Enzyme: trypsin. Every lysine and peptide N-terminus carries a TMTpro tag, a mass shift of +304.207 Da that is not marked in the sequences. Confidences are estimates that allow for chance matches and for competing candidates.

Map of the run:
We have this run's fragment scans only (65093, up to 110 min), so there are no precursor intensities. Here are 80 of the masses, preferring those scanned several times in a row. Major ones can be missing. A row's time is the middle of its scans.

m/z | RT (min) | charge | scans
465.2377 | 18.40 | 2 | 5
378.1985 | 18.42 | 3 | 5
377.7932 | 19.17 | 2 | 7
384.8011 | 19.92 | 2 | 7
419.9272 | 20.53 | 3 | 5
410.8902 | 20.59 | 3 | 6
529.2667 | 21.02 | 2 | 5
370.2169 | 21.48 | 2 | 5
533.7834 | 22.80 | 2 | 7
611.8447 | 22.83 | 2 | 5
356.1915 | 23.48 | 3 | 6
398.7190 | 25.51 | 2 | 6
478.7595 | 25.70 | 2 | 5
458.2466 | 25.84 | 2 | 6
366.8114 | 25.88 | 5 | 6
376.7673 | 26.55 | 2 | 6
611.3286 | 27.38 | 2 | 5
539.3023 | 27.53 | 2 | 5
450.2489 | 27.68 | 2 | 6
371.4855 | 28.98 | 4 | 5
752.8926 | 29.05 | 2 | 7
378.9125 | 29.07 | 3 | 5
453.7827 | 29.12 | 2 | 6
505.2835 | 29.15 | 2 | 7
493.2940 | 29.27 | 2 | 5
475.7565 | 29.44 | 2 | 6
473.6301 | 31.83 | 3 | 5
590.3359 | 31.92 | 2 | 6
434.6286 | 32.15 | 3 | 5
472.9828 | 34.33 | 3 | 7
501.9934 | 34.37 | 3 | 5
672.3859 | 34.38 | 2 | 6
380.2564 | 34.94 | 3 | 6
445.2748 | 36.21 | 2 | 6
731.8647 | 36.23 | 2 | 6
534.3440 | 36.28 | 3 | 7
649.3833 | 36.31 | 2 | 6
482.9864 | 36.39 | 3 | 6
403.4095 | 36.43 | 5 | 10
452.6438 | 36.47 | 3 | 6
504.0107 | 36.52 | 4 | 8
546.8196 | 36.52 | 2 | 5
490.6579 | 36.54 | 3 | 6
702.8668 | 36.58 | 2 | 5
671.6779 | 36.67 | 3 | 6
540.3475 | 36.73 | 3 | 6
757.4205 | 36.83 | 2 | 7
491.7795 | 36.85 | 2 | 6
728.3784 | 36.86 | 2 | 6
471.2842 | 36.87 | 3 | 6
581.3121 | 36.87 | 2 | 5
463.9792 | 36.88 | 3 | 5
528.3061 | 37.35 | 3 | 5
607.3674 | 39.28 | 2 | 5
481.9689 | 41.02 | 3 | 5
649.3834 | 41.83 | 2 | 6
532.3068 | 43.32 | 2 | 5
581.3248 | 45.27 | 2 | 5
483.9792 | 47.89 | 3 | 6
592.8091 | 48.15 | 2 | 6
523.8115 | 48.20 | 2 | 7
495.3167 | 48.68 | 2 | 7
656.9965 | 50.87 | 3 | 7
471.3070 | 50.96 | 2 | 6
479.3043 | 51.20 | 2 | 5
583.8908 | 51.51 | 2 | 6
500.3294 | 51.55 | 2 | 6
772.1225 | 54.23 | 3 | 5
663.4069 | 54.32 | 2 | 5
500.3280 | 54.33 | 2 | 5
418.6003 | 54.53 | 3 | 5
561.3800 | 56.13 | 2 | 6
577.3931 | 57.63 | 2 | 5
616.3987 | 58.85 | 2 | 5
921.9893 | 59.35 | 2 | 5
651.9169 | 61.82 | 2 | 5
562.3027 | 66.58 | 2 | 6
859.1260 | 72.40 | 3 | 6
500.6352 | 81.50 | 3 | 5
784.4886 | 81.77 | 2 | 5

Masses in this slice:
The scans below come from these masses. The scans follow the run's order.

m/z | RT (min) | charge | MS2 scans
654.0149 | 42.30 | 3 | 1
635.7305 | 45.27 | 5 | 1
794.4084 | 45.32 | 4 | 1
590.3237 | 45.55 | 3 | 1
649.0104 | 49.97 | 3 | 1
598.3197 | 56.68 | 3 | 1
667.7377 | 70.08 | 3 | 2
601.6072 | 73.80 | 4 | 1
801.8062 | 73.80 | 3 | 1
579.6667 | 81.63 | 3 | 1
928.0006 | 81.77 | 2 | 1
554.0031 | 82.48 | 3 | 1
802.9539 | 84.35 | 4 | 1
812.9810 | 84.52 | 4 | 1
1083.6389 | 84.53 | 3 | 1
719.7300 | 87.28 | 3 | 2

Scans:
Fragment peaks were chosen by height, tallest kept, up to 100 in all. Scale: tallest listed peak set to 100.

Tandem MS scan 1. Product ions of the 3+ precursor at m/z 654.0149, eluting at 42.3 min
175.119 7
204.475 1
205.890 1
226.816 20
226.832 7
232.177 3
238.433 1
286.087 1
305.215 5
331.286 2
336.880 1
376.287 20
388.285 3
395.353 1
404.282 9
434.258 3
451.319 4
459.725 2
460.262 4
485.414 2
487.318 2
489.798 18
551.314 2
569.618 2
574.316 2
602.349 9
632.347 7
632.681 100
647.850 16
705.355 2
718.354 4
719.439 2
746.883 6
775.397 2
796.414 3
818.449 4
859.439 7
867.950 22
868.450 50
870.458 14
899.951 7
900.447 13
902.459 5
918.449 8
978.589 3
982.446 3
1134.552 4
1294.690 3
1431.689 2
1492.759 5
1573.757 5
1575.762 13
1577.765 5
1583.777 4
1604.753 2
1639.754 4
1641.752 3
Fragment ions: 175.119 -> y1, 978.589 -> y5, 489.798 -> y5++, 1294.690 -> y8, 647.850 -> y8++, 404.282 -> b1, 551.314 -> b2, 982.446 -> b6, 719.439 -> y3-NH3, 1492.759 -> y10-CH4SO, 487.318 -> b2-CH4SO, 602.349 -> b3-CH4SO, 918.449 -> b6-CH4SO, 376.287 -> a1, 632.681 -> prec-CH4SO+++, 305.215 -> tag ion
Likeliest peptide: VM[Oxidation]DSNDLEKER - high

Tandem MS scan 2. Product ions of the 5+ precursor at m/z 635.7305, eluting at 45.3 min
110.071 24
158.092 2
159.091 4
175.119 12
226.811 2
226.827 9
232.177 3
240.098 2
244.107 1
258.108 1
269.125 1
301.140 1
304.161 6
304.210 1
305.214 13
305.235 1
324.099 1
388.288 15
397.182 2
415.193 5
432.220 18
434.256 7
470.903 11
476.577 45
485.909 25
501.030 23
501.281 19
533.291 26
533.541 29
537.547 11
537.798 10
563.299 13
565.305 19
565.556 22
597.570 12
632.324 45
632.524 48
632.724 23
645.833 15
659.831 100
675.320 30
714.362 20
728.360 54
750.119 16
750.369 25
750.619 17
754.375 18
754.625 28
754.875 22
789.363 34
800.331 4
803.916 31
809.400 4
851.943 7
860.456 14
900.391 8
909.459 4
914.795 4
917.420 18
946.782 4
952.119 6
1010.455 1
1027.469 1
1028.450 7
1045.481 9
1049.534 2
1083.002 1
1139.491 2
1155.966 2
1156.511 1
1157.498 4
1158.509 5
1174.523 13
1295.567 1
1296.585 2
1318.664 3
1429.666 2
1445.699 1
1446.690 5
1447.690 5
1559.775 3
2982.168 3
Fragment ions: 175.119 -> y1, 304.161 -> y2, 432.220 -> y3, 675.320 -> y5, 789.363 -> y6, 917.420 -> y7, 1045.481 -> y8, 1174.523 -> y9, 803.916 -> y10++, 860.456 -> y11++, 434.256 -> b1, 563.299 -> b2, 1318.664 -> b8, 659.831 -> b8++, 728.360 -> b9++, 485.909 -> b9+++, 158.092 -> y1-NH3, 415.193 -> y3-NH3, 301.140 -> y4-NH3++, 900.391 -> y7-NH3, 1027.469 -> y8-H2O, 1028.450 -> y8-NH3, 1156.511 -> y9-H2O, 1157.498 -> y9-NH3, 851.943 -> y11-NH3++, 632.324 -> prec-NH3^5, 240.098 -> int EQ-H2O, 244.107 -> int GW, 258.108 -> int EQ, 110.071 -> imm H, 159.091 -> imm W, 305.214 -> tag ion, 632.524 -> prec-NH3^5 13C, 632.724 -> prec-NH3^5 13C2, 1158.509 -> y9-NH3 13C
Likeliest peptide: EELERENNHLKEQQNGWQER - high

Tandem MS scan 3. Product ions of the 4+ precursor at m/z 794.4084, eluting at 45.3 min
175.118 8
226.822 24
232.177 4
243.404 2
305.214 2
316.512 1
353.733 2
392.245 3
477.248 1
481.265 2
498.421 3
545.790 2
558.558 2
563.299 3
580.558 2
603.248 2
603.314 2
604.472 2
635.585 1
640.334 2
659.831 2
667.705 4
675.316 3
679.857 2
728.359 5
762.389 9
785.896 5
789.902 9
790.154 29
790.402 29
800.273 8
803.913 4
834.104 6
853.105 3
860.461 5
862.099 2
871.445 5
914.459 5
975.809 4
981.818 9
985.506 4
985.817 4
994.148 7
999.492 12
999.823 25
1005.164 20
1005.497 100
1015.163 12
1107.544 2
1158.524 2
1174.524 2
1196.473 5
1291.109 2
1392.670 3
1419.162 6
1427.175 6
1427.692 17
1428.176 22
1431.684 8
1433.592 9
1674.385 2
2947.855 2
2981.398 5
The same neutral mass as scan 2, in a different charge state and at about the same time. The peaks in common include that scan's b2, b8++, b9++, y1, y5, y9, y10++ and y11++.
Fragment ions: 175.118 -> y1, 675.316 -> y5, 1174.524 -> y9, 803.913 -> y10++, 860.461 -> y11++, 1107.544 -> y15++, 871.445 -> y18+++, 914.459 -> y19+++, 563.299 -> b2, 481.265 -> b5++, 545.790 -> b6++, 659.831 -> b8++, 728.359 -> b9++, 667.705 -> b11+++, 834.104 -> b15+++, 853.105 -> b16+++, 789.902 -> prec-H2O++++, 790.154 -> prec-NH3++++, 305.214 -> tag ion, 790.402 -> prec-NH3++++ 13C
Likeliest peptide: EELERENNHLKEQQNGWQER - high

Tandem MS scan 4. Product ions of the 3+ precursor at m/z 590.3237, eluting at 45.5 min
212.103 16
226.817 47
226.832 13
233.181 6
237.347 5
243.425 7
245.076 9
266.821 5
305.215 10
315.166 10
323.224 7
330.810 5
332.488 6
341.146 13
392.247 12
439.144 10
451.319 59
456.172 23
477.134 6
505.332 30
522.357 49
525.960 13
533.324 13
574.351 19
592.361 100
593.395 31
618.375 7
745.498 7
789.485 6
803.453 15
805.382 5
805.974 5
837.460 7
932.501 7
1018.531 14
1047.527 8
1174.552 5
Fragment ions: 451.319 -> y1, 522.357 -> y2, 593.395 -> y3, 837.460 -> y5, 392.247 -> b1, 505.332 -> b2, 592.361 -> b3, 803.453 -> b5, 932.501 -> b6, 1047.527 -> b7, 574.351 -> b3-H2O, 212.103 -> int PN, 245.076 -> int ED, 341.146 -> int PNE, 456.172 -> int PNED, 305.215 -> tag ion
Likeliest peptide: SISPNEDEAAK - high

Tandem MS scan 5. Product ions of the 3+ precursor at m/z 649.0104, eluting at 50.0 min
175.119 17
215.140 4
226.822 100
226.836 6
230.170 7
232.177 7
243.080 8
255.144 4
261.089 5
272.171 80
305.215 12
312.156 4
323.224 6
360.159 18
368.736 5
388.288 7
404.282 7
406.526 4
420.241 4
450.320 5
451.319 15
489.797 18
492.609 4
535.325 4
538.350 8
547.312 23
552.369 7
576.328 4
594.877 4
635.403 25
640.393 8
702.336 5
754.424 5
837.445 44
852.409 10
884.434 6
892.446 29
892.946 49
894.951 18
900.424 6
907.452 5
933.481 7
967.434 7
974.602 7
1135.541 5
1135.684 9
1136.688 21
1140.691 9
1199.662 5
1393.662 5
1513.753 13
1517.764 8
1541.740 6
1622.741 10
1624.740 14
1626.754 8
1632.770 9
Relative to scan 1, the neutral mass is about 15.01 Da lighter. The peaks in common include that scan's b1, y1 and y5++. Moved by the same mass: that scan's b6 to 967.434.
Fragment ions: 175.119 -> y1, 368.736 -> y3++, 489.797 -> y5++, 547.312 -> y6++, 1541.740 -> y10, 404.282 -> b1, 535.325 -> b2, 852.409 -> b5, 967.434 -> b6, 1393.662 -> y9-NH3, 305.215 -> tag ion
Likeliest peptide: VMDSN[Deamidated]DLEKER - medium

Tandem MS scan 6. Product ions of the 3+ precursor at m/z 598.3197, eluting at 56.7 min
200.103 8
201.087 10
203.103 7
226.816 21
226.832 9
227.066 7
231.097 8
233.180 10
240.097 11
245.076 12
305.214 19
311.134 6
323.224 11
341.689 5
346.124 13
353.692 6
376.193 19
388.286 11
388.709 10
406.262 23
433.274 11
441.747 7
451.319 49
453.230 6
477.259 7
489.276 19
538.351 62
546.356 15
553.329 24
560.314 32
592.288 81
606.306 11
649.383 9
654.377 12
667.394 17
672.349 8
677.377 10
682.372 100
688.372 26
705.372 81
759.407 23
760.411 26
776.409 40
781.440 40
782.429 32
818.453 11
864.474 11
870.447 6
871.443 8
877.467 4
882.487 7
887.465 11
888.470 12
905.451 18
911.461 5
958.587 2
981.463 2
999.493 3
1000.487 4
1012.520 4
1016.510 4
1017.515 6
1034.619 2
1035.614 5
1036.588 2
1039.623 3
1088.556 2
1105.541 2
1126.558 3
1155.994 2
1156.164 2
Fragment ions: 451.319 -> y1, 538.351 -> y2, 667.394 -> y3, 911.461 -> y5, 406.262 -> b1, 553.329 -> b2, 682.372 -> b3, 781.440 -> b4, 882.487 -> b5, 1126.558 -> b7, 649.383 -> y3-H2O, 864.474 -> b5-H2O, 654.377 -> a3, 346.124 -> int TED, 305.214 -> tag ion
Likeliest peptide: TFEVTEDESK - high
Looks chimeric with: GDDLAEQAQALSNR (3+), giving 376.193 -> y3, 477.259 -> b2, 489.276 -> y4, 560.314 -> y5, 592.288 -> b3, 688.372 -> y6, 705.372 -> b4, 759.407 -> y7, 776.409 -> b5, 887.465 -> y8, 905.451 -> b6, 1016.510 -> y9

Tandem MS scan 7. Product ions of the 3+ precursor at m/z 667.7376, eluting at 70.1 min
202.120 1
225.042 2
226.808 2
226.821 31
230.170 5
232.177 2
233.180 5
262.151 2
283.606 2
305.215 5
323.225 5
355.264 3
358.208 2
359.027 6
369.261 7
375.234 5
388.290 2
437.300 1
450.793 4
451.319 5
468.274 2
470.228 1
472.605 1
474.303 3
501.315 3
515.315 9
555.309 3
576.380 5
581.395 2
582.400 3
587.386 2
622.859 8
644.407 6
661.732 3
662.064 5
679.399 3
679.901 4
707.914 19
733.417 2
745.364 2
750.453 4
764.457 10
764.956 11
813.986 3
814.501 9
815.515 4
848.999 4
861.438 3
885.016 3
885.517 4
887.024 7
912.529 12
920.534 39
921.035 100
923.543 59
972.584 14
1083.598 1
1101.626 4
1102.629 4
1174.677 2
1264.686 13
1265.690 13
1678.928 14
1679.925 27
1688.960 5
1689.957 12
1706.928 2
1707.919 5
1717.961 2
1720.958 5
Fragment ions: 262.151 -> y2, 375.234 -> y3, 474.303 -> y4, 587.386 -> y5, 644.407 -> y6, 972.584 -> y10, 1101.626 -> y11, 1264.686 -> y12, 369.261 -> b1++, 450.793 -> b2++, 515.315 -> b3++, 622.859 -> b6++, 679.399 -> b7++, 707.914 -> b8++, 764.457 -> b9++, 813.986 -> b10++, 358.208 -> y3-NH3, 661.732 -> prec-H2O+++, 662.064 -> prec-NH3+++, 305.215 -> tag ion, 679.901 -> b7++ 13C, 764.956 -> b9++ 13C, 1102.629 -> y11 13C, 1265.690 -> y12 13C
Likeliest peptide: KYEGTGLGLVLSR - high

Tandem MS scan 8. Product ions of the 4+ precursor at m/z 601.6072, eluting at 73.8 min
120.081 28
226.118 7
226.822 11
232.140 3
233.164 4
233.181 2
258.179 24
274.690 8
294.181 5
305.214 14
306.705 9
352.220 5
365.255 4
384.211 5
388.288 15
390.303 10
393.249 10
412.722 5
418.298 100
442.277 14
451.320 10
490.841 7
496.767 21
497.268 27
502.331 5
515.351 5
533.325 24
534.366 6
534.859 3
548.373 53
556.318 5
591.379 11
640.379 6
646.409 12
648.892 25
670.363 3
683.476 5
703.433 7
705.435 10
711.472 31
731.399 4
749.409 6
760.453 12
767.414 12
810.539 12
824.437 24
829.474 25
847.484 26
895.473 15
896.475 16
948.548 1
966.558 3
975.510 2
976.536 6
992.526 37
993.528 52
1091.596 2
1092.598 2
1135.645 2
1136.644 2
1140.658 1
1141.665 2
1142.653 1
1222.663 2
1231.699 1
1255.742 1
Fragment ions: 451.320 -> y1, 548.373 -> y2, 274.690 -> y2++, 490.841 -> y3++, 591.379 -> y5++, 648.892 -> y6++, 705.435 -> y7++, 418.298 -> b1, 533.325 -> b2, 646.409 -> b3, 703.433 -> b4, 760.453 -> b5, 847.484 -> b6, 1222.663 -> b9, 640.379 -> y6-NH3++, 829.474 -> b6-H2O, 976.536 -> b7-H2O, 390.303 -> a1, 749.409 -> int DNSK, 120.081 -> imm F, 305.214 -> tag ion
Likeliest peptide: IDLGGSFIDNSKPK - high
Looks chimeric with: LPPVVPAGPNNPLGR (3+), giving 232.140 -> y2, 442.277 -> y4, 515.351 -> b2, 556.318 -> y5, 670.363 -> y6, 711.472 -> b4, 767.414 -> y7, 810.539 -> b5, 824.437 -> y8, 895.473 -> y9, 992.526 -> y10, 1091.596 -> y11

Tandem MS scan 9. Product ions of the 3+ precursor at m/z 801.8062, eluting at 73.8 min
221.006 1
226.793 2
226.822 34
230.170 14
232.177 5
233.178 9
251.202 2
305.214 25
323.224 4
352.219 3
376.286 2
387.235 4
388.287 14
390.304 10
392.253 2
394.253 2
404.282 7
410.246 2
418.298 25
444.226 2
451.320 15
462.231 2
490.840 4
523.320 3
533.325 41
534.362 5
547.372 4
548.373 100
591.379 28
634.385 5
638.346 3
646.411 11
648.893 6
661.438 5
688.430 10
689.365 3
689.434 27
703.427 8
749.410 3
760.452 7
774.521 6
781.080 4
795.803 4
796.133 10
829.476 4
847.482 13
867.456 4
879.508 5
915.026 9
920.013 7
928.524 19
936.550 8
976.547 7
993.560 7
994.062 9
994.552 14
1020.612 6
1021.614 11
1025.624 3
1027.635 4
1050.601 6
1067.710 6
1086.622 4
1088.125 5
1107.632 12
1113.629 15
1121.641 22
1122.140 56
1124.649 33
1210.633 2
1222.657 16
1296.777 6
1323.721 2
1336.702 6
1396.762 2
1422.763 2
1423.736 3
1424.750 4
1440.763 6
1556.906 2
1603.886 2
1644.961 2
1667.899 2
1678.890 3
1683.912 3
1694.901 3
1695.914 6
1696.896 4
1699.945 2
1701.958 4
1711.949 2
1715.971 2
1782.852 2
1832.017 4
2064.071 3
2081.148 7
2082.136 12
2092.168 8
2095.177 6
The same neutral mass as scan 8, in a different charge state and at about the same time. The peaks in common include that scan's b5, b6, b9, y1, y2, y3++, y5++ and y6++.
Fragment ions: 451.320 -> y1, 548.373 -> y2, 490.840 -> y3++, 1067.710 -> y4, 534.362 -> y4++, 591.379 -> y5++, 1296.777 -> y6, 648.893 -> y6++, 879.508 -> y11++, 993.560 -> y13++, 418.298 -> b1, 533.325 -> b2, 646.411 -> b3, 703.427 -> b4, 760.452 -> b5, 847.482 -> b6, 994.552 -> b7, 1107.632 -> b8, 1222.657 -> b9, 1336.702 -> b10, 1423.736 -> b11, 928.524 -> b12++, 829.476 -> b6-H2O, 976.547 -> b7-H2O, 920.013 -> b12-NH3++, 390.304 -> a1, 795.803 -> prec-H2O+++, 796.133 -> prec-NH3+++, 634.385 -> int NSK, 749.410 -> int DNSK, 305.214 -> tag ion, 994.062 -> y13++ 13C, 1424.750 -> b11 13C
Likeliest peptide: IDLGGSFIDNSKPK - high

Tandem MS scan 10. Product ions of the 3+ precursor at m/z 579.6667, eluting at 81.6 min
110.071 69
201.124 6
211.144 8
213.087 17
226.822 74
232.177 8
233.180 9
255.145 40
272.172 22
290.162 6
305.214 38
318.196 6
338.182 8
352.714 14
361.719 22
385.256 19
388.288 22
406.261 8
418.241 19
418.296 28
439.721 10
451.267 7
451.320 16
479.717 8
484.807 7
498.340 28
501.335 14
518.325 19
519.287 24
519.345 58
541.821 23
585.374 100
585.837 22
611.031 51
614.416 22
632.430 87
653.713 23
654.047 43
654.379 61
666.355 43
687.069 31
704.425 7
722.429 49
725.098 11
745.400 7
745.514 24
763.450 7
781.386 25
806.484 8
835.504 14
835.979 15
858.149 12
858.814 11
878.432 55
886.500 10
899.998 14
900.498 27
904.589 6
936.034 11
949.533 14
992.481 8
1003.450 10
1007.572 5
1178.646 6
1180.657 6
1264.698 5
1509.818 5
Fragment ions: 418.241 -> y4, 519.287 -> y5, 666.355 -> y6, 781.386 -> y7, 878.432 -> y8, 439.721 -> y8++, 992.481 -> y9, 418.296 -> b1, 519.345 -> b2, 632.430 -> b3, 745.514 -> b4, 501.335 -> b2-H2O, 614.416 -> b3-H2O, 305.214 -> tag ion
Likeliest peptide: LTLINPDFTTAAR - high

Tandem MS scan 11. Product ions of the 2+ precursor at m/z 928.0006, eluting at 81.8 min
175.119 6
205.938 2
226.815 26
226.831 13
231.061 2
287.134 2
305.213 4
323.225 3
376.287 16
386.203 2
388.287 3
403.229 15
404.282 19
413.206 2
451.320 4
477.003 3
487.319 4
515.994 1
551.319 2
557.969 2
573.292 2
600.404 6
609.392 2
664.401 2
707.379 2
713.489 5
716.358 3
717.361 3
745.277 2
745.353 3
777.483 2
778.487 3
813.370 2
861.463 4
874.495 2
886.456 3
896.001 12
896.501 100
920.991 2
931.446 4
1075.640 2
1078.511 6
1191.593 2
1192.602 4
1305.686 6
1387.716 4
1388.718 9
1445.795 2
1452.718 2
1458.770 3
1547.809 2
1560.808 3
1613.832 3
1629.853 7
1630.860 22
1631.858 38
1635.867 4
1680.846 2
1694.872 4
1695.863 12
Fragment ions: 175.119 -> y1, 403.229 -> y3, 716.358 -> y6, 931.446 -> y8, 1078.511 -> y9, 1191.593 -> y10, 404.282 -> b1, 551.319 -> b2, 664.401 -> b3, 777.483 -> b4, 287.134 -> y2-NH3, 386.203 -> y3-NH3, 813.370 -> y7-NH3, 1387.716 -> y12-CH4SO, 717.361 -> y12-H2O++, 487.319 -> b2-CH4SO, 600.404 -> b3-CH4SO, 713.489 -> b4-CH4SO, 1075.640 -> b7-CH4SO, 376.287 -> a1, 896.001 -> prec-CH4SO++, 305.213 -> tag ion
Likeliest peptide: VM[Oxidation]LLFTNPTDVER - high

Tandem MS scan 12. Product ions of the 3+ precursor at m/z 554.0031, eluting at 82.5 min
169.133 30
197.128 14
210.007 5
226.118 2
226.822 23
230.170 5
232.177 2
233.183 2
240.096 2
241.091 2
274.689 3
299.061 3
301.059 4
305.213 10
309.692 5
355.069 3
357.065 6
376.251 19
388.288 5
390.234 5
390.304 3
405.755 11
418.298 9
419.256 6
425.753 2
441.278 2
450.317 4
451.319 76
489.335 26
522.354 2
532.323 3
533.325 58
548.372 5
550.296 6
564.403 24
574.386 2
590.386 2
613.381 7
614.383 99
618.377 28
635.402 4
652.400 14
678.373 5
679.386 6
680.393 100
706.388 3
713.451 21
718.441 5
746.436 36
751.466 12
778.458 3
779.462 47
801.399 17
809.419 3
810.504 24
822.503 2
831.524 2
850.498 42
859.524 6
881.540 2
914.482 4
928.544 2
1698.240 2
Fragment ions: 451.319 -> y1, 614.383 -> y2, 713.451 -> y3, 810.504 -> y4, 405.755 -> y4++, 881.540 -> y5, 441.278 -> y5++, 418.298 -> b1, 533.325 -> b2, 680.393 -> b3, 779.462 -> b4, 850.498 -> b5, 390.304 -> a1, 652.400 -> a3, 751.466 -> a4, 822.503 -> a5, 169.133 -> int PV-CO, 197.128 -> int PV, 305.213 -> tag ion
Likeliest peptide: LDFVAPVYK - high

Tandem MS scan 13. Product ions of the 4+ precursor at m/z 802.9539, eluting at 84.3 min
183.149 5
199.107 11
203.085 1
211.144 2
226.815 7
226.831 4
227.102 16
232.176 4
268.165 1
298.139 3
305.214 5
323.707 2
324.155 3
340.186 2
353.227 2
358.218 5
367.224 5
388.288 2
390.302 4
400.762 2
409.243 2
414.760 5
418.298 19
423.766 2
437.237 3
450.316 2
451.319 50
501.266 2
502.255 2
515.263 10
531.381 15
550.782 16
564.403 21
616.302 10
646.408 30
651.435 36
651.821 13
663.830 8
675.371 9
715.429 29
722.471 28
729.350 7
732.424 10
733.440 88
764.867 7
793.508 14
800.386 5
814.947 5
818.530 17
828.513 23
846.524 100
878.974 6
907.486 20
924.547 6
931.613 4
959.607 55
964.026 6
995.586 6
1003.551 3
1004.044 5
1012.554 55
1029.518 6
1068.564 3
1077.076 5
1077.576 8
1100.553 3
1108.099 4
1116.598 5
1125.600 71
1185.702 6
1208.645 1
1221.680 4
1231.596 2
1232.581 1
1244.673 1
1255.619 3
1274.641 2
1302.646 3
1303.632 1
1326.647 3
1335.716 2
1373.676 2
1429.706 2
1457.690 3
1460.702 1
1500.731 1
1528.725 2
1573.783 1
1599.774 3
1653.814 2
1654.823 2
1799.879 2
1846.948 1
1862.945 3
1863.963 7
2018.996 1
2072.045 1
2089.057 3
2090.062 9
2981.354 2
Fragment ions: 451.319 -> y1, 564.403 -> y2, 651.435 -> y3, 722.471 -> y4, 793.508 -> y5, 924.547 -> y6, 995.586 -> y7, 1221.680 -> y9, 1335.716 -> y10, 814.947 -> y12++, 878.974 -> y14++, 907.486 -> y15++, 964.026 -> y16++, 1012.554 -> y17++, 675.371 -> y17+++, 1077.076 -> y18++, 1125.600 -> y19++, 418.298 -> b1, 531.381 -> b2, 646.408 -> b3, 733.440 -> b4, 846.524 -> b5, 959.607 -> b6, 1185.702 -> b8, 1208.645 -> b20++, 353.227 -> y4-NH3++, 1003.551 -> y17-H2O++, 1004.044 -> y17-NH3++, 1068.564 -> y18-NH3++, 1116.598 -> y19-H2O++, 715.429 -> b4-H2O, 828.513 -> b5-H2O, 390.302 -> a1, 818.530 -> a5, 931.613 -> a6, 183.149 -> int IP-CO, 199.107 -> int PE-CO, 203.085 -> int AM, 211.144 -> int IP, 227.102 -> int PE, 268.165 -> int PLG, 298.139 -> int PEA, 324.155 -> int PEP, 340.186 -> int IPE, 437.237 -> int IPEP, 305.214 -> tag ion, 1077.576 -> y18++ 13C
Likeliest peptide: LIDSIIPEPLGGAHRNPEAMAASLK - high

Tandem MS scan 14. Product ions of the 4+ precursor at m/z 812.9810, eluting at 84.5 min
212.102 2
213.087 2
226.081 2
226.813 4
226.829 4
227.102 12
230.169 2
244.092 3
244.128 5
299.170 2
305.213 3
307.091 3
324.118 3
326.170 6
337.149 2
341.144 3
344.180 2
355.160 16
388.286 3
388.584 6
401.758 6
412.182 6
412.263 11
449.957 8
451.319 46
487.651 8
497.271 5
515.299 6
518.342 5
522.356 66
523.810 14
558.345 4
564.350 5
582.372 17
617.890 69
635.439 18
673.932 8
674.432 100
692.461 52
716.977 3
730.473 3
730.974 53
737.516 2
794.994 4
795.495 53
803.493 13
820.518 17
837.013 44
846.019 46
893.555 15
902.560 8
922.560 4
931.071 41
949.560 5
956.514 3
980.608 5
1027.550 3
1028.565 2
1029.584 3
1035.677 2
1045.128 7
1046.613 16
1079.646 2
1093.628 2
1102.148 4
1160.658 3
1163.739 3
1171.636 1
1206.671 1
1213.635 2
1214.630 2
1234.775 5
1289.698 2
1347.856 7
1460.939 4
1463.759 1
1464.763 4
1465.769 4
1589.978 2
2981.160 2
Fragment ions: 451.319 -> y1, 522.356 -> y2, 635.439 -> y3, 692.461 -> y4, 820.518 -> y5, 949.560 -> y6, 1046.613 -> y7, 523.810 -> y7++, 1160.658 -> y8, 1289.698 -> y9, 737.516 -> b1, 1035.677 -> b4, 518.342 -> b4++, 1163.739 -> b5, 582.372 -> b5++, 1234.775 -> b6, 617.890 -> b6++, 1347.856 -> b7, 674.432 -> b7++, 1460.939 -> b8, 730.974 -> b8++, 1589.978 -> b9, 795.495 -> b9++, 846.019 -> b10++, 902.560 -> b11++, 931.071 -> b12++, 980.608 -> b13++, 1045.128 -> b14++, 1102.148 -> b15++, 803.493 -> y5-NH3, 1029.584 -> y7-NH3, 515.299 -> y7-NH3++, 837.013 -> b10-H2O++, 893.555 -> b11-H2O++, 922.560 -> b12-NH3++, 1093.628 -> b15-NH3++, 212.102 -> int NP, 226.081 -> int EN-H2O, 227.102 -> int PE, 244.092 -> int EN, 299.170 -> int ALN, 326.170 -> int IET-H2O, 337.149 -> int PEQ-H2O, 341.144 -> int ENP, 344.180 -> int IET, 355.160 -> int PEQ, 412.182 -> int PEQG, 305.213 -> tag ion
Likeliest peptide: KALNQAIIETLGVENPEQGLAK - high

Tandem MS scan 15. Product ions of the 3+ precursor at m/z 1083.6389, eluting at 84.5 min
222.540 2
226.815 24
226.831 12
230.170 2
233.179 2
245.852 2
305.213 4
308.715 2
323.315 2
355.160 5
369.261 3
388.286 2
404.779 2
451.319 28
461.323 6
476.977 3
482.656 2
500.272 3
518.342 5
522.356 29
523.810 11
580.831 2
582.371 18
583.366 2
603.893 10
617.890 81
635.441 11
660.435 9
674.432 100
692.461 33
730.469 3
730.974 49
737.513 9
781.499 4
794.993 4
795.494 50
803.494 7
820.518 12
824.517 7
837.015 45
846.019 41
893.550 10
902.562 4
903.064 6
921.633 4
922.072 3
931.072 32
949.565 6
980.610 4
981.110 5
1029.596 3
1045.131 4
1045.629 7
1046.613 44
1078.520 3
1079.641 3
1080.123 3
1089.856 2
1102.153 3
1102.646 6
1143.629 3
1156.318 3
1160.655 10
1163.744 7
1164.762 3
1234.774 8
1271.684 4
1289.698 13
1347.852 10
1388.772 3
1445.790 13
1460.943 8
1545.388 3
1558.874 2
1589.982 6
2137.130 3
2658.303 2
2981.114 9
The same neutral mass as scan 14, at another charge and at about the same time. Recurring here: scan 14's y3, y4, y5, y6, y7, y7++, y8 and y9.
Fragment ions: 451.319 -> y1, 522.356 -> y2, 635.441 -> y3, 692.461 -> y4, 820.518 -> y5, 949.565 -> y6, 1046.613 -> y7, 523.810 -> y7++, 1160.655 -> y8, 580.831 -> y8++, 1289.698 -> y9, 1388.772 -> y10, 1445.790 -> y11, 1558.874 -> y12, 737.513 -> b1, 369.261 -> b1++, 404.779 -> b2++, 921.633 -> b3, 461.323 -> b3++, 518.342 -> b4++, 1163.744 -> b5, 582.371 -> b5++, 1234.774 -> b6, 617.890 -> b6++, 1347.852 -> b7, 674.432 -> b7++, 1460.943 -> b8, 730.974 -> b8++, 1589.982 -> b9, 795.494 -> b9++, 846.019 -> b10++, 902.562 -> b11++, 931.072 -> b12++, 980.610 -> b13++, 1045.131 -> b14++, 1102.153 -> b15++, 803.494 -> y5-NH3, 1029.596 -> y7-NH3, 1143.629 -> y8-NH3, 1271.684 -> y9-H2O, 837.015 -> b10-H2O++, 893.550 -> b11-H2O++, 922.072 -> b12-H2O++, 355.160 -> int PEQ, 305.213 -> tag ion, 903.064 -> b11++ 13C, 981.110 -> b13++ 13C, 1045.629 -> b14++ 13C, 1102.646 -> b15++ 13C
Likeliest peptide: KALNQAIIETLGVENPEQGLAK - high

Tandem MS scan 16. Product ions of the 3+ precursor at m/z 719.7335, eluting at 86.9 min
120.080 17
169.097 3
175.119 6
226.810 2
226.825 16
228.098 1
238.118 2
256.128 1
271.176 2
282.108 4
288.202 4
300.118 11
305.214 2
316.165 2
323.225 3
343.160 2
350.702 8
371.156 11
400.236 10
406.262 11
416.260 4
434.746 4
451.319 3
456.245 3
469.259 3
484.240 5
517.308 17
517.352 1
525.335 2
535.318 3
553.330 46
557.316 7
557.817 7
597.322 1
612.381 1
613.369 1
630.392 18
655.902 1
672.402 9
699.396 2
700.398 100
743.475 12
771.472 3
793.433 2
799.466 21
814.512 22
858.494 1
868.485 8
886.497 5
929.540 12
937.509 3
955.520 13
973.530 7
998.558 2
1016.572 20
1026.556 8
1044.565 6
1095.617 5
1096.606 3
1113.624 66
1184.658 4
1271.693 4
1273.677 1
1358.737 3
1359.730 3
Fragment ions: 175.119 -> y1, 288.202 -> y2, 416.260 -> y3, 517.308 -> y4, 630.392 -> y5, 743.475 -> y6, 814.512 -> y7, 929.540 -> y8, 1016.572 -> y9, 1113.624 -> y10, 557.316 -> y10++, 1184.658 -> y11, 1271.693 -> y12, 406.262 -> b1, 553.330 -> b2, 700.398 -> b3, 799.466 -> b4, 886.497 -> b5, 973.530 -> b6, 1044.565 -> b7, 271.176 -> y2-NH3, 612.381 -> y5-H2O, 613.369 -> y5-NH3, 998.558 -> y9-H2O, 1095.617 -> y10-H2O, 1096.606 -> y10-NH3, 535.318 -> b2-H2O, 868.485 -> b5-H2O, 955.520 -> b6-H2O, 1026.556 -> b7-H2O, 525.335 -> a2, 672.402 -> a3, 771.472 -> a4, 169.097 -> int AP, 238.118 -> int SAP-H2O, 256.128 -> int SAP, 282.108 -> int PSD-H2O, 300.118 -> int PSD, 343.160 -> int SSAP, 371.156 -> int APSD, 484.240 -> int PSDAL, 597.322 -> int PSDALL, 120.080 -> imm F, 305.214 -> tag ion, 557.817 -> y10++ 13C
Likeliest peptide: TFFVSSAPSDALLTQLR - high

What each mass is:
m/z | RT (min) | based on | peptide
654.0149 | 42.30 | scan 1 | VM[Oxidation]DSNDLEKER
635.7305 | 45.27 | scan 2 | EELERENNHLKEQQNGWQER
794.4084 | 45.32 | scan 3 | EELERENNHLKEQQNGWQER
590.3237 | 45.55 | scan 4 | SISPNEDEAAK
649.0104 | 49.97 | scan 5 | VMDSN[Deamidated]DLEKER (uncertain)
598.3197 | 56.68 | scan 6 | TFEVTEDESK
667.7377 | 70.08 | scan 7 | KYEGTGLGLVLSR
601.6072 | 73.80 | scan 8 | IDLGGSFIDNSKPK
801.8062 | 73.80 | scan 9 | IDLGGSFIDNSKPK
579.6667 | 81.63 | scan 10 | LTLINPDFTTAAR
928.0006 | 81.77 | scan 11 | VM[Oxidation]LLFTNPTDVER
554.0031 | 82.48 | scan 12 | LDFVAPVYK
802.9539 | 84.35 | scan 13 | LIDSIIPEPLGGAHRNPEAMAASLK
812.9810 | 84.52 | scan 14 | KALNQAIIETLGVENPEQGLAK
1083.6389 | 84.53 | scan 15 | KALNQAIIETLGVENPEQGLAK
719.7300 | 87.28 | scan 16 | TFFVSSAPSDALLTQLR